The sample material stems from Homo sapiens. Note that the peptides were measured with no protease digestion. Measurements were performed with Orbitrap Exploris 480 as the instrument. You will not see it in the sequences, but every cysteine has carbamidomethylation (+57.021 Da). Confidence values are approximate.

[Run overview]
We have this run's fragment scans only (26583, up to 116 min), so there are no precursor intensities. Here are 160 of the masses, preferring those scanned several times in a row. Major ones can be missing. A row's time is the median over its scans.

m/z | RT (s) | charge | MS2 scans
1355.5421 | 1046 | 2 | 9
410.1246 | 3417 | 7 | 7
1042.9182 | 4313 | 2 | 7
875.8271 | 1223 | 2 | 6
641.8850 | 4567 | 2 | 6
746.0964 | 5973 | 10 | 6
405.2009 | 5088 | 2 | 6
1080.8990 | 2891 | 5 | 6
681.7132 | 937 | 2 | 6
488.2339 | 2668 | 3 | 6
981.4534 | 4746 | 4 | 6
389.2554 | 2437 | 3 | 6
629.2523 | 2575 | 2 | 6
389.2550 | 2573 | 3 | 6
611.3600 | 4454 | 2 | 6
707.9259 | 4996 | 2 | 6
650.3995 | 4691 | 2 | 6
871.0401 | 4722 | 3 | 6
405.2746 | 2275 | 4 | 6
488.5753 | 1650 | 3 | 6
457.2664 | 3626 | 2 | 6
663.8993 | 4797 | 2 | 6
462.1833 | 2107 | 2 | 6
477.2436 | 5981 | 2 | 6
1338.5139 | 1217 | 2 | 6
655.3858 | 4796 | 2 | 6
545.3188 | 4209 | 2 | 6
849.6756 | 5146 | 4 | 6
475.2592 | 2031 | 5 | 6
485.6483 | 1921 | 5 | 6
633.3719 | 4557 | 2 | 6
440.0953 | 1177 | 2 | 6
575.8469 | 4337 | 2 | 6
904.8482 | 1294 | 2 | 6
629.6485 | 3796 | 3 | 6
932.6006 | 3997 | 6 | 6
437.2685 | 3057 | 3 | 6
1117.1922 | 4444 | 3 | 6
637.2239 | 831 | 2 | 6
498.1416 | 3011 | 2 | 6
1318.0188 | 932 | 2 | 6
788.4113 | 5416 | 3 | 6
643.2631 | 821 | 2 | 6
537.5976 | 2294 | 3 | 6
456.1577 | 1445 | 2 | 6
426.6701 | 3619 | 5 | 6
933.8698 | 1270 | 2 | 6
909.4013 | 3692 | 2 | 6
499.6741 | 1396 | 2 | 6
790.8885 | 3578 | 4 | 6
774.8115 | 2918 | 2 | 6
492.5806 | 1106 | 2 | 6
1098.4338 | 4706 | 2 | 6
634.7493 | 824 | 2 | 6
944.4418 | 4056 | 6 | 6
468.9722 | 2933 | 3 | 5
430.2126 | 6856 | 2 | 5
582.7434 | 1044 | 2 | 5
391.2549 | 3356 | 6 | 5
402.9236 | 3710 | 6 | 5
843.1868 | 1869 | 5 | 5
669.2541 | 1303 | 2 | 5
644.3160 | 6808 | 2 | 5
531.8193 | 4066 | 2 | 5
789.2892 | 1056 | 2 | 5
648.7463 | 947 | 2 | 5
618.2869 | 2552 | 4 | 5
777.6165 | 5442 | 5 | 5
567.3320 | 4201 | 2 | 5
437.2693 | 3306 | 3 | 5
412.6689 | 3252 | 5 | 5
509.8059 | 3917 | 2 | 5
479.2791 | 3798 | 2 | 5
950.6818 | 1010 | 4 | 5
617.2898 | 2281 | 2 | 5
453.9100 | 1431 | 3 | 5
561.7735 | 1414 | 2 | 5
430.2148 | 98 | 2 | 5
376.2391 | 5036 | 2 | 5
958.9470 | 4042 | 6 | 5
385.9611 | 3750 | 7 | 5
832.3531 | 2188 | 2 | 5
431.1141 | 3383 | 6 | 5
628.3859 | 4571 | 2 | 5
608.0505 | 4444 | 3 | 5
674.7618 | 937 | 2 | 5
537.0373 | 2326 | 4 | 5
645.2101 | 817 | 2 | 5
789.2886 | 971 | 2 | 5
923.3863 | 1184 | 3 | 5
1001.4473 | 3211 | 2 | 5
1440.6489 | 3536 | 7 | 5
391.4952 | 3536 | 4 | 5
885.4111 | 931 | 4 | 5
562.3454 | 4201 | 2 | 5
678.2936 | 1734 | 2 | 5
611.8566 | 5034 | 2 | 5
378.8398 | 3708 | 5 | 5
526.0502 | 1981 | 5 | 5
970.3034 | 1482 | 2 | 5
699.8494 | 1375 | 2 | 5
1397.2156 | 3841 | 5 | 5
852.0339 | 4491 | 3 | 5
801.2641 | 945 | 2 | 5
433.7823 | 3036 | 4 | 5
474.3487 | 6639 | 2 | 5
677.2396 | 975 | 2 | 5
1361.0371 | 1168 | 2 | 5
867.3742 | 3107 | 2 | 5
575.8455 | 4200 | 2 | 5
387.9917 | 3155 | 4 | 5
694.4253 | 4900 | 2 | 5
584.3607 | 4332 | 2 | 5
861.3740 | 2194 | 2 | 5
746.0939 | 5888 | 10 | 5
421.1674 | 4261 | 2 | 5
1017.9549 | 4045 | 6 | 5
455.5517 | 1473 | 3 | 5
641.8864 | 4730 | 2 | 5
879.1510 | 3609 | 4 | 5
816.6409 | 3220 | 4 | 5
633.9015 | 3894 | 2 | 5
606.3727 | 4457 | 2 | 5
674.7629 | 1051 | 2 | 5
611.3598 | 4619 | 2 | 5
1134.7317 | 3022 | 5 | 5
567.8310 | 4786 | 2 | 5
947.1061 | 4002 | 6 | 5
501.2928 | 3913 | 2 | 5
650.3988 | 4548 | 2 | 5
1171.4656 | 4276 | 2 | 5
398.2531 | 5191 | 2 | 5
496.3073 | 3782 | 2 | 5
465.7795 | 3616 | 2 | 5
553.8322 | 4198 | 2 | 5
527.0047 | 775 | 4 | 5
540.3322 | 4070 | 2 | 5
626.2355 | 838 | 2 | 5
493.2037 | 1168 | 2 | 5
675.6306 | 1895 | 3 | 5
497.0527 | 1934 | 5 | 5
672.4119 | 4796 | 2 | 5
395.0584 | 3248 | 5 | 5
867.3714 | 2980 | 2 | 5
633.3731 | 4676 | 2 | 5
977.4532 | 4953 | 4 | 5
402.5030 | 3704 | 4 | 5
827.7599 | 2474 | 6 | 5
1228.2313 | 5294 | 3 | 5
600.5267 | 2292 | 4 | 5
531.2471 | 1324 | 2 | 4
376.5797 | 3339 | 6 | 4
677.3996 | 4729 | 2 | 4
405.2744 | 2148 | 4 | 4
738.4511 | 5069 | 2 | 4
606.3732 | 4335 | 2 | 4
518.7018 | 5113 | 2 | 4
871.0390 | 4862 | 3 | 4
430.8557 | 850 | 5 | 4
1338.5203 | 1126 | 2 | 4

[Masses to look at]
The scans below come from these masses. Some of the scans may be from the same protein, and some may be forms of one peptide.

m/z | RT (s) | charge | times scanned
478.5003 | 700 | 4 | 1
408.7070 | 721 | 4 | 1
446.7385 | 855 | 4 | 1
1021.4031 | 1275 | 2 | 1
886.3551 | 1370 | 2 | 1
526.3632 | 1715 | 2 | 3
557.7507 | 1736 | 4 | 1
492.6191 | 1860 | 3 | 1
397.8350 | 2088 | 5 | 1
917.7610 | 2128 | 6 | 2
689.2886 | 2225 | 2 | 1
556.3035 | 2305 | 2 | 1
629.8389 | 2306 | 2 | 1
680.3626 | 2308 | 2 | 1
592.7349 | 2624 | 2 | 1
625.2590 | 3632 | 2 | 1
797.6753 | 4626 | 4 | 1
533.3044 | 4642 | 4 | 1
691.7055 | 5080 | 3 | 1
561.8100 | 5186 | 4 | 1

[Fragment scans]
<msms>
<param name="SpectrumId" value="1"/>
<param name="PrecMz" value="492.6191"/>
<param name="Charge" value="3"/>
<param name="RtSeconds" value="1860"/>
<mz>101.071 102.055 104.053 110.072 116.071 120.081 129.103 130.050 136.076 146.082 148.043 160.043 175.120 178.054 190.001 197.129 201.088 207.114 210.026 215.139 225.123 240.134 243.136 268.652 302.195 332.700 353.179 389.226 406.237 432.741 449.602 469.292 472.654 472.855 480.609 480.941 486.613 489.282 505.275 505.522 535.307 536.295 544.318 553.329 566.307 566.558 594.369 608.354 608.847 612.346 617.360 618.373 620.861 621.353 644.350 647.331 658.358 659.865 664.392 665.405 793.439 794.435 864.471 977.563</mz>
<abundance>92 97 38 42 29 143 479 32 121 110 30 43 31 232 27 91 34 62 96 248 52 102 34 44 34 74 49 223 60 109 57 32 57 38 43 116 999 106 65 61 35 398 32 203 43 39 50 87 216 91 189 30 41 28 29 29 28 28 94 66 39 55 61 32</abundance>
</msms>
Rank 1: ELQKIAEKFSQR-[-0.9840] 0.99
Matched peaks: precursor-H2O+++ = 486.613; y4 = 536.295; a2 = 215.139; y3 = 389.226; y10-NH3++ = 608.847; y9++ = 553.329; y10++ = 617.360; F immonium = 120.081; y7++ = 432.741; y8++ = 489.282; a1 = 102.055; y5 = 664.392; Q immonium = 101.071; y10-H2O++ = 608.354; y5++ = 332.700; b6-H2O = 665.405; y7 = 864.471; y11+++ = 449.602; b2-H2O = 225.123; b5-H2O = 594.369; b3-H2O = 353.179; y4++ = 268.652; y6 = 793.439; b9-H2O++ = 535.307; AE internal = 201.088; b2 = 243.136; y2 = 302.195; b9++ = 544.318; y8 = 977.563

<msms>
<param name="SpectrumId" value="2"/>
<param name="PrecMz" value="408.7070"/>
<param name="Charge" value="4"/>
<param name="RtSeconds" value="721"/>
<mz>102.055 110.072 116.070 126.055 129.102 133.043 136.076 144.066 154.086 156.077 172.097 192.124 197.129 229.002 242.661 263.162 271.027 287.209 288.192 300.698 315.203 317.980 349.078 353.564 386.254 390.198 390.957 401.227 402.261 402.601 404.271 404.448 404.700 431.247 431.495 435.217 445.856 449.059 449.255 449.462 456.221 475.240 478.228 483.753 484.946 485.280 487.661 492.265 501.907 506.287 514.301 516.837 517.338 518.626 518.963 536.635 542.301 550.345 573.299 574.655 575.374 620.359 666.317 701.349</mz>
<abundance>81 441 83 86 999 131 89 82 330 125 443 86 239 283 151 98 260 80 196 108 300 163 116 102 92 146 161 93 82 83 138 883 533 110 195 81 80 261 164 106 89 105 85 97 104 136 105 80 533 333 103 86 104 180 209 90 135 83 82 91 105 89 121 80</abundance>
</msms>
Rank 1: KAECRAIHCPRPH 0.99
Matched peaks: precursor-NH3++++ = 404.448; y12+++ = 501.907; precursor-NH3++++ isotope = 404.700; H immonium = 110.072; y4 = 506.287; C(cam) immonium = 133.043; y1 = 156.077; y5 = 666.317; b8-NH3++ = 475.240; b8++ = 483.753; y11+++ = 478.228; y10+++ = 435.217; E immonium = 102.055

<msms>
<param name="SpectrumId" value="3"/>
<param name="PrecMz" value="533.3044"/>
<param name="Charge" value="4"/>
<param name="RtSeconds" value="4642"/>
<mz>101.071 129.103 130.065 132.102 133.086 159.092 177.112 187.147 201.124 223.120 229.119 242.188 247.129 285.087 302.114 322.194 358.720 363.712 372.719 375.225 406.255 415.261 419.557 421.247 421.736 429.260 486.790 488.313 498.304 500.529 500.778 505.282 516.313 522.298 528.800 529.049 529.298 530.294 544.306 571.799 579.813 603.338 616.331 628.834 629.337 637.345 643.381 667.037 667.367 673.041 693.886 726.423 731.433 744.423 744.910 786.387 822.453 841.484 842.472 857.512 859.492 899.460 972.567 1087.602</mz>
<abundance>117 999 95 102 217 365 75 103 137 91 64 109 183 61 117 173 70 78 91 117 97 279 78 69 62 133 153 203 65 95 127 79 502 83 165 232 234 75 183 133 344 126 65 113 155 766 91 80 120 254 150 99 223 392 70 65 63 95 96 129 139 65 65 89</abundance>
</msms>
Rank 1: LKKSADTLWDIQKDLKDL 0.99
Matched peaks: y10++ = 637.345; b7 = 744.423; W immonium = 159.092; b10++ = 579.813; y17+++ = 673.041; precursor-NH3++++ isotope = 529.298; precursor-NH3++++ = 529.049; y6 = 731.433; y4 = 488.313; y2 = 247.129; y9++ = 544.306; b6++ = 322.194; precursor-H2O++++ = 528.800; y10-NH3++ isotope = 629.337; y8++ = 486.790; y11++ = 693.886; y7 = 859.492; b8++ = 429.260; b8 = 857.512; y5 = 603.338; b17+++ isotope = 667.367; Q immonium = 101.071; y3 = 375.225; WD internal = 302.114; y10-NH3++ = 628.834; b2 = 242.188; y1 = 132.102; b7-H2O = 726.423; y7-NH3 = 842.472; y7-H2O = 841.484; b7++ = 372.719; b6 = 643.381; y9 = 1087.602; b9++ = 522.298; b17+++ = 667.037; b7-H2O++ = 363.712; y7-H2O++ = 421.247; y8 = 972.567; y2-H2O = 229.119; y7-NH3++ = 421.736

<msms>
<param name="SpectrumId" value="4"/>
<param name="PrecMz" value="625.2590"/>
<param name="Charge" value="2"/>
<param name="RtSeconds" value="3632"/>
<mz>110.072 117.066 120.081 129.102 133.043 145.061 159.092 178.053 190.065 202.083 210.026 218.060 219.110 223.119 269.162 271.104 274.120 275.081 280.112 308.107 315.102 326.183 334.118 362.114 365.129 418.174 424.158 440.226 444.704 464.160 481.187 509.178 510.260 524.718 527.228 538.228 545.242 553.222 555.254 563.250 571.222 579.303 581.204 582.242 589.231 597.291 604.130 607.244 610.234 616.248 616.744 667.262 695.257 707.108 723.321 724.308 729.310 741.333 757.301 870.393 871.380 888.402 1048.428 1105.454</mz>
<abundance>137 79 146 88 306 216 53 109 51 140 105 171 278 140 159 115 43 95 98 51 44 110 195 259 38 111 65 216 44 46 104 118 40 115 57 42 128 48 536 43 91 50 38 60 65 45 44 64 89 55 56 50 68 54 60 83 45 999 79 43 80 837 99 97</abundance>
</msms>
Rank 1: SGGCFWDNGHL 0.99
Matched peaks: y6 = 741.333; y7 = 888.402; y5 = 555.254; C(cam) immonium = 133.043; b4 = 362.114; b2 = 145.061; y4 = 440.226; a4 = 334.118; GC internal = 218.060; y2 = 269.162; F immonium = 120.081; b3 = 202.083; H immonium = 110.072; b5 = 509.178; y8++ = 524.718; y3 = 326.183; a5 = 481.187; y8 = 1048.428; CF-CO internal = 280.112; y9 = 1105.454; GGC internal = 275.081; y6-NH3 = 724.308; y7-NH3 = 871.380; a2 = 117.066; b6 = 695.257; DNGH internal = 424.158; y6-H2O = 723.321; precursor-NH3++ = 616.744; precursor-H2O++ = 616.248; W immonium = 159.092; CF internal = 308.107; GC-CO internal = 190.065; a6 = 667.262; y7++ = 444.704; y7-H2O = 870.393; y5-NH3 = 538.228; GCF internal = 365.129

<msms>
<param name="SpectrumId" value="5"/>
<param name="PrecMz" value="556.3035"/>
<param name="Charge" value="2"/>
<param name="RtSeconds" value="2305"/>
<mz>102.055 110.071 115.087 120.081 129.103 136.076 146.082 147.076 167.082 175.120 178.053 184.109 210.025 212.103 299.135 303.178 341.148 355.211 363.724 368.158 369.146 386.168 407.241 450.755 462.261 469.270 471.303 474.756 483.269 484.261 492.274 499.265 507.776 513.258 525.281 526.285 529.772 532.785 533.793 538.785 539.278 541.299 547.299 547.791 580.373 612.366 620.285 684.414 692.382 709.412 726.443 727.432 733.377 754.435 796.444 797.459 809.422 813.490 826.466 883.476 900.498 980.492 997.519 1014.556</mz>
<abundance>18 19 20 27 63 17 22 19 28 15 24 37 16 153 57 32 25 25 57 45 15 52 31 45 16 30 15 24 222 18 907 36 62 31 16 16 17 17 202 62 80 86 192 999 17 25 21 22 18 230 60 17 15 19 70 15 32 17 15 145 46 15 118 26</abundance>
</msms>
Rank 1: PNSSPGLRRQ 0.99
Matched peaks: precursor-NH3++ = 547.791; y6-NH3 = 709.412; b9++ = 483.269; precursor-H2O++ = 547.299; b2 = 212.103; y8-NH3 = 883.476; y9-NH3 = 997.519; y7-NH3 = 796.444; y9++ = 507.776; y6 = 726.443; y6++ = 363.724; b3 = 299.135; b4 = 386.168; y8 = 900.498; b4-H2O = 368.158; y8++ = 450.755; a2 = 184.109; y9-NH3++ = 499.265; b8 = 809.422; y2 = 303.178; y7++ = 407.241; y9 = 1014.556; y6-NH3++ = 355.211; b9-NH3++ = 474.756; y1 = 147.076; PGLRR internal = 580.373

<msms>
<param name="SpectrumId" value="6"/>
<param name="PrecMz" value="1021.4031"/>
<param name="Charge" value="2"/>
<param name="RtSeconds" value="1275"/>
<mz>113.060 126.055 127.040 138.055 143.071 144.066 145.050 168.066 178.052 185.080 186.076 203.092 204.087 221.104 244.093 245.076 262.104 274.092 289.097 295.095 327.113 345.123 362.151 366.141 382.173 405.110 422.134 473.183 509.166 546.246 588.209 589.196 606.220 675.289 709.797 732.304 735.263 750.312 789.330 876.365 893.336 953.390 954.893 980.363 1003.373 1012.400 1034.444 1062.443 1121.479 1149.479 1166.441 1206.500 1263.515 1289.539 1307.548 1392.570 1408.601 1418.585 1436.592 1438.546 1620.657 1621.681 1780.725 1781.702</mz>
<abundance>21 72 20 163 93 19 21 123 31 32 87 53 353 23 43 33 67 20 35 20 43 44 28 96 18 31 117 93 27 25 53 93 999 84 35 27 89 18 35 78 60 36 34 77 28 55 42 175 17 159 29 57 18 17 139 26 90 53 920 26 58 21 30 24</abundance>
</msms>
Rank 1: RTCQEGGSWSGTEPSCQD 0.99
Matched peaks: y5 = 606.220; b13 = 1436.592; b9 = 1062.443; b10 = 1149.479; b12 = 1307.548; y3 = 422.134; PSCQ internal = 473.183; y5-NH3 = 589.196; a13 = 1408.601; y6 = 735.263; b5 = 675.289; b8 = 876.365; y9 = 980.363; y2 = 262.104; y8 = 893.336; b11 = 1206.500; precursor-H2O++ = 1012.400; y5-H2O = 588.209; b13-H2O = 1418.585; PSC internal = 345.123; y2-H2O = 244.093; PSC-H2O internal = 327.113; a9 = 1034.444; CQ internal = 289.097; b7 = 789.330; b13-H2O++ = 709.797; b17++ = 954.893; y2-NH3 = 245.076; y3-NH3 = 405.110; y10 = 1166.441; b6 = 732.304; y4 = 509.166; b4 = 546.246; b12-H2O = 1289.539; a10 = 1121.479

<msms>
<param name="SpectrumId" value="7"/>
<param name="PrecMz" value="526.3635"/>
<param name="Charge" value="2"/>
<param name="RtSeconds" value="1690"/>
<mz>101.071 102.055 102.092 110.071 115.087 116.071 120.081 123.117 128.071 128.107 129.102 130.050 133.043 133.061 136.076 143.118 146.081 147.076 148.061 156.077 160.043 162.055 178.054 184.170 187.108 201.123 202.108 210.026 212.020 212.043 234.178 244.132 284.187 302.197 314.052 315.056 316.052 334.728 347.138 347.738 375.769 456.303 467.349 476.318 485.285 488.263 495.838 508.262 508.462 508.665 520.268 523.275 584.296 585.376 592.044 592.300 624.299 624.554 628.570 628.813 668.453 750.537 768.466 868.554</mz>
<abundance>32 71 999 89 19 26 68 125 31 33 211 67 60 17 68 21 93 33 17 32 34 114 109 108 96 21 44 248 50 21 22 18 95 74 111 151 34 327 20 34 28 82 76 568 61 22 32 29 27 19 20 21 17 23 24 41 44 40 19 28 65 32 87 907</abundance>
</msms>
Rank 1: no reliable match

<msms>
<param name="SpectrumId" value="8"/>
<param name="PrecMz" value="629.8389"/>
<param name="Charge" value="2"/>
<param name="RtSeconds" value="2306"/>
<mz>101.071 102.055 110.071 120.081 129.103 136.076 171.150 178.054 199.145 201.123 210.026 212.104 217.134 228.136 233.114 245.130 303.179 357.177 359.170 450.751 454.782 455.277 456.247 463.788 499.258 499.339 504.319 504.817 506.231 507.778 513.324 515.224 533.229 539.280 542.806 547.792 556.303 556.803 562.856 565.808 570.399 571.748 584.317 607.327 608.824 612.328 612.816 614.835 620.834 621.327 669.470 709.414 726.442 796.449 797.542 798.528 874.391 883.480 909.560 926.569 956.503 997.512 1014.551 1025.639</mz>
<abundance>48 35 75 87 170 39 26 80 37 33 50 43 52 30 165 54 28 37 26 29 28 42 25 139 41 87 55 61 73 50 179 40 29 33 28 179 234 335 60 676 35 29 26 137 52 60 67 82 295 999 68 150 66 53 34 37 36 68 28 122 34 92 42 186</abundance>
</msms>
Against scan 5, this peptide measures about 147.07 Da heavier. Shared peaks include that scan's y2, y6, y8++, y9 and y9++. Moved by the same mass, divided by the ion's charge: that scan's b2 to 359.170 (b3 here), b4 to 533.229 (b5 here), b8 to 956.503 (b9 here), b9++ to 556.803 (b10++ here).
Rank 1: FPNSSPGLRRQ 0.99
Matched peaks: precursor-NH3++ = 621.327; b10++ = 556.803; precursor-H2O++ = 620.834; y10++ = 556.303; b10-H2O++ = 547.792; y6-NH3 = 709.414; y9-NH3 = 997.512; F immonium = 120.081; y8-NH3 = 883.480; y6 = 726.442; b2 = 245.130; y7-NH3 = 796.449; a2 = 217.134; y9++ = 507.778; Q immonium = 101.071; PN internal = 212.104; y9 = 1014.551; y9-NH3++ = 499.258; b5-H2O = 515.224; b9 = 956.503; b5 = 533.229; y8++ = 450.751; y2 = 303.179; b3 = 359.170

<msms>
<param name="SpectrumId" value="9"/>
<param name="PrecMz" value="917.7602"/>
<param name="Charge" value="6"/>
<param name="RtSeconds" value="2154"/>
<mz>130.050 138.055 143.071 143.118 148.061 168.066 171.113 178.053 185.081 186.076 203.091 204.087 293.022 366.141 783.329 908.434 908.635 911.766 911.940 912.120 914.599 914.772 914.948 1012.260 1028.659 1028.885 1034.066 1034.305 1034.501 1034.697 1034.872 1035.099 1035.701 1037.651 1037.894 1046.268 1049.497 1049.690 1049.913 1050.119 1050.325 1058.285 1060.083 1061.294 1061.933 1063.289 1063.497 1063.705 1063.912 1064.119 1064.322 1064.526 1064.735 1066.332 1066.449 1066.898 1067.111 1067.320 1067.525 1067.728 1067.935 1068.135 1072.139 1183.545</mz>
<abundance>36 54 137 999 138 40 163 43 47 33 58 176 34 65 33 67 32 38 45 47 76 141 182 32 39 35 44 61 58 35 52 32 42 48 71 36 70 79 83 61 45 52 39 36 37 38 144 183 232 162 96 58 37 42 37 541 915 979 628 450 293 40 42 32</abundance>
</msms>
Rank 1: unassigned

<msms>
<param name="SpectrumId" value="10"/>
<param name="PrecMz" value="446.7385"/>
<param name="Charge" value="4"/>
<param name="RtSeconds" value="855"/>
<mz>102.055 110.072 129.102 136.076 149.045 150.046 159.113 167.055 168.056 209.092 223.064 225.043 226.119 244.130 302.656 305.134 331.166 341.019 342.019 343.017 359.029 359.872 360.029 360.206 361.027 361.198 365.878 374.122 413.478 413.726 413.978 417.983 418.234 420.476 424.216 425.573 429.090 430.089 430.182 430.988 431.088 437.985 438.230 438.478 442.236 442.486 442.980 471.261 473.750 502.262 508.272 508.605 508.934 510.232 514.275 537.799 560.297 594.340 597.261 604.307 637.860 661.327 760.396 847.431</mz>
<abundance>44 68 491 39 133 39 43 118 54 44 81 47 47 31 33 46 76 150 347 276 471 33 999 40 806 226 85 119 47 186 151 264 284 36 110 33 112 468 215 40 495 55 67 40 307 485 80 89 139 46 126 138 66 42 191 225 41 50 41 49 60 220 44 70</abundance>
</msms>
Rank 1: DKEHSIKVSVGGEKRD 0.99
Matched peaks: precursor-NH3++++ = 442.486; precursor-H2O++++ = 442.236; y3 = 418.234; y15++++ = 417.983; y10++ = 537.799; y6 = 661.327; y14+++ = 514.275; y9++ = 473.750; y8++ = 424.216; y13+++ = 471.261; y6++ = 331.166; y8 = 847.431; H immonium = 110.072; y12++ = 637.860; y11++ = 594.340; y5 = 604.307; b2-H2O = 226.119; y7 = 760.396; E immonium = 102.055; b4 = 510.232; b5 = 597.261; y12+++ = 425.573; y5++ = 302.656; b2 = 244.130

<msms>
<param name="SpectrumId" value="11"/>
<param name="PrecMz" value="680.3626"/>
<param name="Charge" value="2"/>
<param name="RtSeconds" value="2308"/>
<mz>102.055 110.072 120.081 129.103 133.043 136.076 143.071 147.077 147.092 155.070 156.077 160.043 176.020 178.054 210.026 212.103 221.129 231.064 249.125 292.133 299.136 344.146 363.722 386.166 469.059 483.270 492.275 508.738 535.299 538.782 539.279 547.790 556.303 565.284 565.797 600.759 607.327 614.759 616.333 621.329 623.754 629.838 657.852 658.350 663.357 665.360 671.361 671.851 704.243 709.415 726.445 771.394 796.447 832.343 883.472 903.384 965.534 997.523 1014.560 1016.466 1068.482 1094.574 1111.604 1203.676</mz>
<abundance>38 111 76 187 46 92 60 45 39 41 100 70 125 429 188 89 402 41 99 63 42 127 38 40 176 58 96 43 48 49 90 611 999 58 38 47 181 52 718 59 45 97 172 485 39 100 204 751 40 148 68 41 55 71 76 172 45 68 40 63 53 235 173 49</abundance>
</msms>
Compared with scan 8, the neutral mass is about 101.05 Da heavier. The peaks in common include scan 8's y6, y9 and y10++. Shifted by that mass, divided by the ion's charge: that scan's b10++ to 607.327 (b11++ here).
Rank 1: TFPNSSPGLRRQ 0.90
Matched peaks: y10++ = 556.303; precursor-NH3++ = 671.851; y10-NH3++ = 547.790; a2 = 221.129; y10-NH3 = 1094.574; precursor-H2O++ = 671.361; b11++ = 607.327; y10 = 1111.604; y6-NH3 = 709.415; b2 = 249.125; y11++ = 629.838; PN internal = 212.103; y8-NH3 = 883.472; F immonium = 120.081; y6 = 726.445; y9-NH3 = 997.523; y11-NH3++ = 621.329; y7-NH3 = 796.447; y1 = 147.077; PNS internal = 299.136; PNSS internal = 386.166; y9 = 1014.560; y6++ = 363.722

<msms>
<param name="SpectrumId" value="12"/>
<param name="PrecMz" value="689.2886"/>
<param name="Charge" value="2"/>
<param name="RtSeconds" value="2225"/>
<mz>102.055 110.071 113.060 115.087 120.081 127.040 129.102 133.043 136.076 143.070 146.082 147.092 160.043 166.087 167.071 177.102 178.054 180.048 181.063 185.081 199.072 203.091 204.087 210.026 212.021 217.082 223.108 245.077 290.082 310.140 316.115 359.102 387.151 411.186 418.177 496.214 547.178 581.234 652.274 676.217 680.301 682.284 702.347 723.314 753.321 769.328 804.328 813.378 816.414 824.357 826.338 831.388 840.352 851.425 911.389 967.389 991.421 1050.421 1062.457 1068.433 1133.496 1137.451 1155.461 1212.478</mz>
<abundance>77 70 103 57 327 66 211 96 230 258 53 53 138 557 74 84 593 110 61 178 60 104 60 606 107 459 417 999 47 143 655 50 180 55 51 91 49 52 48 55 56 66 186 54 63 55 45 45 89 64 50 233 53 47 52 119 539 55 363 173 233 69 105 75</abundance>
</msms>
Rank 1: DEAACEKYTSGF 0.99
Matched peaks: b2 = 245.077; b3 = 316.115; y1 = 166.087; y8 = 991.421; a2 = 217.082; y2 = 223.108; y9 = 1062.457; F immonium = 120.081; y7 = 831.388; y10 = 1133.496; Y immonium = 136.076; y6 = 702.347; b4 = 387.151; b9 = 1068.433; y3 = 310.140; b8 = 967.389; b10 = 1155.461; C(cam) immonium = 133.043; y8++ = 496.214; E immonium = 102.055; b11 = 1212.478; b10-H2O = 1137.451; b9-H2O = 1050.421; y4 = 411.186; CEK internal = 418.177; b5 = 547.178; CE internal = 290.082; y7-H2O = 813.378; b7 = 804.328

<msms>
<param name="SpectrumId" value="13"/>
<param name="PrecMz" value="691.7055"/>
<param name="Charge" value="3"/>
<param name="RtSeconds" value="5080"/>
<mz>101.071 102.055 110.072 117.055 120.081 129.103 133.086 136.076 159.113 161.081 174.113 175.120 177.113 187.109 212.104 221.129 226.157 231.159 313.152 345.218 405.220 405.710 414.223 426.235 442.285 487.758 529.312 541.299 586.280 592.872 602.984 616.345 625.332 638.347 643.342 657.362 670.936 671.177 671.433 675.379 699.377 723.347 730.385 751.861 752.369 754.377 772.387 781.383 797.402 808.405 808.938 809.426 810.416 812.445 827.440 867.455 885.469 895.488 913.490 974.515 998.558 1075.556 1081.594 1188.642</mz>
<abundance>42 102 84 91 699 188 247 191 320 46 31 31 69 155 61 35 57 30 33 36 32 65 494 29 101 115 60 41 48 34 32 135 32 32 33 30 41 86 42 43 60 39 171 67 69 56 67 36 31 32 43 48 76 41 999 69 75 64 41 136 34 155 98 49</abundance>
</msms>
Rank 1: SVSGIQAELLTFPNSSPGLR 0.99
Matched peaks: y8 = 827.440; F immonium = 120.081; y8++ = 414.223; a2 = 159.113; y7 = 730.385; b2 = 187.109; y10 = 1075.556; y9 = 974.515; y6 = 616.345; y9++ = 487.758; E immonium = 102.055; b11-H2O = 1081.594; y8-NH3 = 810.416; b9 = 885.469; b9-H2O = 867.455; b8 = 772.387; y8-NH3++ = 405.710; PN internal = 212.104; y5 = 529.312; b8-H2O = 754.377; y11 = 1188.642; y8-H2O = 809.426; Q immonium = 101.071; b10 = 998.558; b7 = 643.342; b4-H2O = 313.152; y8-H2O++ = 405.220; b7-H2O = 625.332; y1 = 175.120; b5-H2O = 426.235

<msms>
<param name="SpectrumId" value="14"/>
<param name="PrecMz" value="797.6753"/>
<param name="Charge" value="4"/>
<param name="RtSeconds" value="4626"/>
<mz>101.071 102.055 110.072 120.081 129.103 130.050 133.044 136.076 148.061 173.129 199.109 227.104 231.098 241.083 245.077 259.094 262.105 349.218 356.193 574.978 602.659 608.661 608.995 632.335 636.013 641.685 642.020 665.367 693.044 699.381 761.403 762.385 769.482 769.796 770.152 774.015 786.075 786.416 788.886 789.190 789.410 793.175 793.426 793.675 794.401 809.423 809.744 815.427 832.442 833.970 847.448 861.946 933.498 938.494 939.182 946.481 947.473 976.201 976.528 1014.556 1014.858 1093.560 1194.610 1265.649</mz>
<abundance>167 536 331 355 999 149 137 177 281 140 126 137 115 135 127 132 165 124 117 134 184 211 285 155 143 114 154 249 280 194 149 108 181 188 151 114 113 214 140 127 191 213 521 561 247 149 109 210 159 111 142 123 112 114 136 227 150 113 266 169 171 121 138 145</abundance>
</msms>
Rank 1: no reliable match

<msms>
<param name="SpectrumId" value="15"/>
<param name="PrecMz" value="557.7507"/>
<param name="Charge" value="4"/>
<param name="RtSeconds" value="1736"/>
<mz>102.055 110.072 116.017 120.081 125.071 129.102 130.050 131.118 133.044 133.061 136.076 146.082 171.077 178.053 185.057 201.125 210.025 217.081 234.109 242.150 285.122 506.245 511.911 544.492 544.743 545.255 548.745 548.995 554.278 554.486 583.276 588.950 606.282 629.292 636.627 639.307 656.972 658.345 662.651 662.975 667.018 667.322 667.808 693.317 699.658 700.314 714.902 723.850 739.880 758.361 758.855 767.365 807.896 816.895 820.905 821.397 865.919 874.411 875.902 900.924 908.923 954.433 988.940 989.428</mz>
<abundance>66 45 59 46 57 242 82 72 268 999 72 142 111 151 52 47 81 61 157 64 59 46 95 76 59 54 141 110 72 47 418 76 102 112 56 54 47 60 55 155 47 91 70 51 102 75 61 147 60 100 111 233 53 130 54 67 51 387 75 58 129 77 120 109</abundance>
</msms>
Rank 1: KDQCDKCREILSVDCSTN 0.90
Matched peaks: y1 = 133.061; b14+++ = 583.276; b14++ = 874.411; C(cam) immonium = 133.044; b12++ = 767.365; y2 = 234.109; b11++ = 723.850; b13++ = 816.895; b16-H2O++ = 988.940; b12-NH3++ = 758.855; b16-NH3++ = 989.428; b12-H2O++ = 758.361; b12+++ = 511.911; b15++ = 954.433; E immonium = 102.055; y2-NH3 = 217.081; b15+++ = 636.627; b13-H2O++ = 807.896; LS internal = 201.125

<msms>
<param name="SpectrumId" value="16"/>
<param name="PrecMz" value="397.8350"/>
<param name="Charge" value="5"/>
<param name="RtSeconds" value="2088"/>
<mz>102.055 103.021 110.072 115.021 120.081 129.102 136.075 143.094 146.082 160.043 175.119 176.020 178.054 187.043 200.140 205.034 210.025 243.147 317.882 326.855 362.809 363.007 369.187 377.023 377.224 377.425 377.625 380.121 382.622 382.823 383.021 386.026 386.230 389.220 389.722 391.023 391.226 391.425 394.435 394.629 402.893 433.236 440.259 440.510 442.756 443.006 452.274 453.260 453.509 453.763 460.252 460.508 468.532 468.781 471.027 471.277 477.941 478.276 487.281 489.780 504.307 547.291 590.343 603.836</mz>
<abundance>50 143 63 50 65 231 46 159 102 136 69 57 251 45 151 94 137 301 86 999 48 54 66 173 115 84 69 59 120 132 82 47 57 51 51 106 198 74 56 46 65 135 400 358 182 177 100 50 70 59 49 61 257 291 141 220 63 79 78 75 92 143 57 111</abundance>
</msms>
Rank 1: NLARVPKLDLKRQYDR 0.90
Matched peaks: y7+++ = 326.855; a2 = 200.140; y8++ = 547.291; y6++ = 433.236; y9++ = 603.836; b9++ = 504.307; y11+++ isotope = 478.276; y7++ = 489.780; y1 = 175.119; y5++ = 369.187; y9+++ = 402.893; y11+++ = 477.941; precursor-NH3^5 = 394.435; Y immonium = 136.075

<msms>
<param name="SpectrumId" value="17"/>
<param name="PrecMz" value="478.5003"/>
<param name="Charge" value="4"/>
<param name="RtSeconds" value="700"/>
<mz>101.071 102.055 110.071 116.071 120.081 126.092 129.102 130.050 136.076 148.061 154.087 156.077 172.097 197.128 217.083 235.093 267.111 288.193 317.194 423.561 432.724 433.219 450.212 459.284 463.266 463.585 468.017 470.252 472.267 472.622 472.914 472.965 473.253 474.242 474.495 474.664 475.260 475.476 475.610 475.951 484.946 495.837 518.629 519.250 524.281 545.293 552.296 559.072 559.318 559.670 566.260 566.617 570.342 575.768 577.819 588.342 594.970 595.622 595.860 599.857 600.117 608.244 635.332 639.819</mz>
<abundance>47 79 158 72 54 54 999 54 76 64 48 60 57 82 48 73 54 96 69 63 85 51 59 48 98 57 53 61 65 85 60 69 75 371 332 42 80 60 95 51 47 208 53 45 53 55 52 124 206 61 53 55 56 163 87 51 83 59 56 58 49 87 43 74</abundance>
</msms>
Rank 1: KEVYIKNGDKKGSCER 0.90
Matched peaks: precursor-NH3++++ = 474.242; precursor-NH3++++ isotope = 474.495; y10++ = 575.768; y5 = 608.244; y7++ = 432.724; y15+++ = 594.970; E immonium = 102.055; Y immonium = 136.076; y11++ = 639.819; y4-H2O++ = 267.111; b9++ = 524.281

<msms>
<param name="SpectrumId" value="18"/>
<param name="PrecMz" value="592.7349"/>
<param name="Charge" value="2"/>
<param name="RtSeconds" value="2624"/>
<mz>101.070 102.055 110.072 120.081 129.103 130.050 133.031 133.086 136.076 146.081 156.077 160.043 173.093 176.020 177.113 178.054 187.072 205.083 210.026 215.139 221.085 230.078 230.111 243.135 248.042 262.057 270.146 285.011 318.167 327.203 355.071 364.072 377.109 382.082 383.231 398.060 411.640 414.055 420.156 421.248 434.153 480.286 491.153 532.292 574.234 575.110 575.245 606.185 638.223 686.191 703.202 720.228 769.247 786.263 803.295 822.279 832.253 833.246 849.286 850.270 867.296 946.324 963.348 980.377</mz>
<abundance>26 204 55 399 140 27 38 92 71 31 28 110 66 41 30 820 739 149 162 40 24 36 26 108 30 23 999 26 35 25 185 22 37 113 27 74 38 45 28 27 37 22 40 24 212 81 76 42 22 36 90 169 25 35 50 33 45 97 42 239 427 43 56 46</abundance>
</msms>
Rank 1: DNM[+15.9949]NDNFLEG 0.99
Matched peaks: y2-H2O = 187.072; b7 = 867.296; F immonium = 120.081; b7-NH3 = 850.270; E immonium = 102.055; b6 = 720.228; y2 = 205.083; b6-NH3 = 703.202; b8-NH3 = 963.348; b7-CH4SO = 803.295; b8 = 980.377; b5 = 606.185; b7-H2O = 849.286; b4 = 491.153; b3 = 377.109; b2 = 230.078; y3 = 318.167

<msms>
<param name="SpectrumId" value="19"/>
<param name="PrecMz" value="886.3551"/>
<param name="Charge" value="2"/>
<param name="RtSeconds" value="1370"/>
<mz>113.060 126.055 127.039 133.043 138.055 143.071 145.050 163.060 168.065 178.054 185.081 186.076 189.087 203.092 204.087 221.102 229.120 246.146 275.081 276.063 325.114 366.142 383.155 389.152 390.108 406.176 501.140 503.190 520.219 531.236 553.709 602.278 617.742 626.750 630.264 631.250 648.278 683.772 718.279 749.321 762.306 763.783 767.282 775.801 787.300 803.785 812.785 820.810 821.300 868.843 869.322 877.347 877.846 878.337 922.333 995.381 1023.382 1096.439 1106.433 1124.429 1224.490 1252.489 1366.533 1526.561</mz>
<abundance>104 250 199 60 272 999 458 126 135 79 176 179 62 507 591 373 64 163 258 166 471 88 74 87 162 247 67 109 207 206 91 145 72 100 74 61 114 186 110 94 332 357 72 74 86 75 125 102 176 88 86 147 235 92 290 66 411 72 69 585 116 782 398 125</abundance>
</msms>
Rank 1: DCVRACCTTQNCNL 0.99
Matched peaks: b10 = 1252.489; b9 = 1124.429; b8 = 1023.382; b11 = 1366.533; b12++ = 763.783; b6 = 762.306; b7 = 922.333; NC internal = 275.081; y3 = 406.176; precursor-NH3++ = 877.846; y4 = 520.219; b4 = 531.236; b11++ = 683.772; b2 = 276.063; y2 = 246.146; precursor-H2O++ = 877.347; b5 = 602.278; b12 = 1526.561; a10 = 1224.490; y5 = 648.278; y4-NH3 = 503.190; b13++ = 820.810; b10++ = 626.750; y6 = 749.321; b9-H2O++ = 553.709; y3-NH3 = 389.152; b10-H2O++ = 617.742; a9 = 1096.439; b9-H2O = 1106.433; y2-NH3 = 229.120; y5-NH3 = 631.250; C(cam) immonium = 133.043

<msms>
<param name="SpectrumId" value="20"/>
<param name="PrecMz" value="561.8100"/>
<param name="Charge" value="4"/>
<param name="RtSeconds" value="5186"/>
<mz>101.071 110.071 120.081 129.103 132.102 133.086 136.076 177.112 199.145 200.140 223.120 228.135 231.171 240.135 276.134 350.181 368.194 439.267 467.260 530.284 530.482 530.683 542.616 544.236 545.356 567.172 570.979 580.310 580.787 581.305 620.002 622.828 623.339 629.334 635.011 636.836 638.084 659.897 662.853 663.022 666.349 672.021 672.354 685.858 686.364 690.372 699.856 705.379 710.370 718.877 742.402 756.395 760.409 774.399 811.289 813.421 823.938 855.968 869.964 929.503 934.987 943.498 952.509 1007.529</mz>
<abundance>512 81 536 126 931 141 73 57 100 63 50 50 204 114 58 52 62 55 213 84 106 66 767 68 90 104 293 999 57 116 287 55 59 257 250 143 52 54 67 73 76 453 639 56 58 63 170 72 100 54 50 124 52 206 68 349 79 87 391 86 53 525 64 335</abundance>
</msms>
Rank 1: [-17.0265]-QKQVPAHARDFHINLFQVL 0.99
Matched peaks: b15+++ = 580.310; y1 = 132.102; b14+++ = 542.616; b17+++ isotope = 672.354; F immonium = 120.081; b16++ = 943.498; Q immonium = 101.071; b17+++ = 672.021; b15++ = 869.964; b14++ = 813.421; b17++ = 1007.529; b16+++ = 629.334; b4 = 467.260; y2 = 231.171; b12++ = 699.856; b13++ = 756.395; b2 = 240.135; H immonium = 110.071; QV-CO internal = 200.140; b3 = 368.194; y10++ = 623.339; FQ internal = 276.134; a4 = 439.267; b16-NH3++ = 934.987; b3-H2O = 350.181; QV internal = 228.135

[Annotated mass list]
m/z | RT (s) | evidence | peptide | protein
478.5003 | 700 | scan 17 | KEVYIKNGDKKGSCER | CFB
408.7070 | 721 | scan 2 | KAECRAIHCPRPH | CFB
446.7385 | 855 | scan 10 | DKEHSIKVSVGGEKRD | CFB
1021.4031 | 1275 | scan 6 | RTCQEGGSWSGTEPSCQD | CFB
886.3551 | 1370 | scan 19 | DCVRACCTTQNCNL | SPINT1
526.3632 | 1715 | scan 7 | unassigned | -
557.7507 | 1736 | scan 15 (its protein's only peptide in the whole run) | KDQCDKCREILSVDCSTN | CLU (rests on one peptide)
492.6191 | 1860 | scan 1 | ELQKIAEKFSQR-[-0.9840] | CHGB
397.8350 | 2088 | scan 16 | NLARVPKLDLKRQYDR | CHGB
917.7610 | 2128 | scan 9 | unassigned | -
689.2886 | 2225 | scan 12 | DEAACEKYTSGF | SPINT1
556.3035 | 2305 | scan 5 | PNSSPGLRRQ | CDH1
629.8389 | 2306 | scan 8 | FPNSSPGLRRQ | CDH1
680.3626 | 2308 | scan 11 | TFPNSSPGLRRQ | CDH1
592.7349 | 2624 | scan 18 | DNM[+15.9949]NDNFLEG | CHGB
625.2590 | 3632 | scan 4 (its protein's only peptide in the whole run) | SGGCFWDNGHL | PIK3IP1 (rests on one peptide)
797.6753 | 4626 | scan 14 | unassigned | -
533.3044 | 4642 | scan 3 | LKKSADTLWDIQKDLKDL | LDHB
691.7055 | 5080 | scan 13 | SVSGIQAELLTFPNSSPGLR | CDH1
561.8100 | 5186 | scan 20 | [-17.0265]-QKQVPAHARDFHINLFQVL | CFB

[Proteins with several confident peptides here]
- Scans 1, 16 and 18: 3 peptides of Secretogranin-1 (CHGB, P05060). These scans cover residues 540-549, 588-603 and 665-676 of its 677 residues.
- Scans 2, 6, 10, 17 and 20: 5 peptides of Complement factor B (CFB, P00751). These scans cover residues 95-107, 203-220, 532-547, 643-658 and 731-749 of its 764 residues.
- Scans 5, 8, 11 and 13: 4 peptides of Cadherin-1 (CDH1, P12830). These scans cover residues 131-152 of its 882 residues.
- Scans 12 and 19: 2 peptides of Kunitz-type protease inhibitor 1 (SPINT1, O43278). These scans cover residues 86-99 and 365-376 of its 529 residues.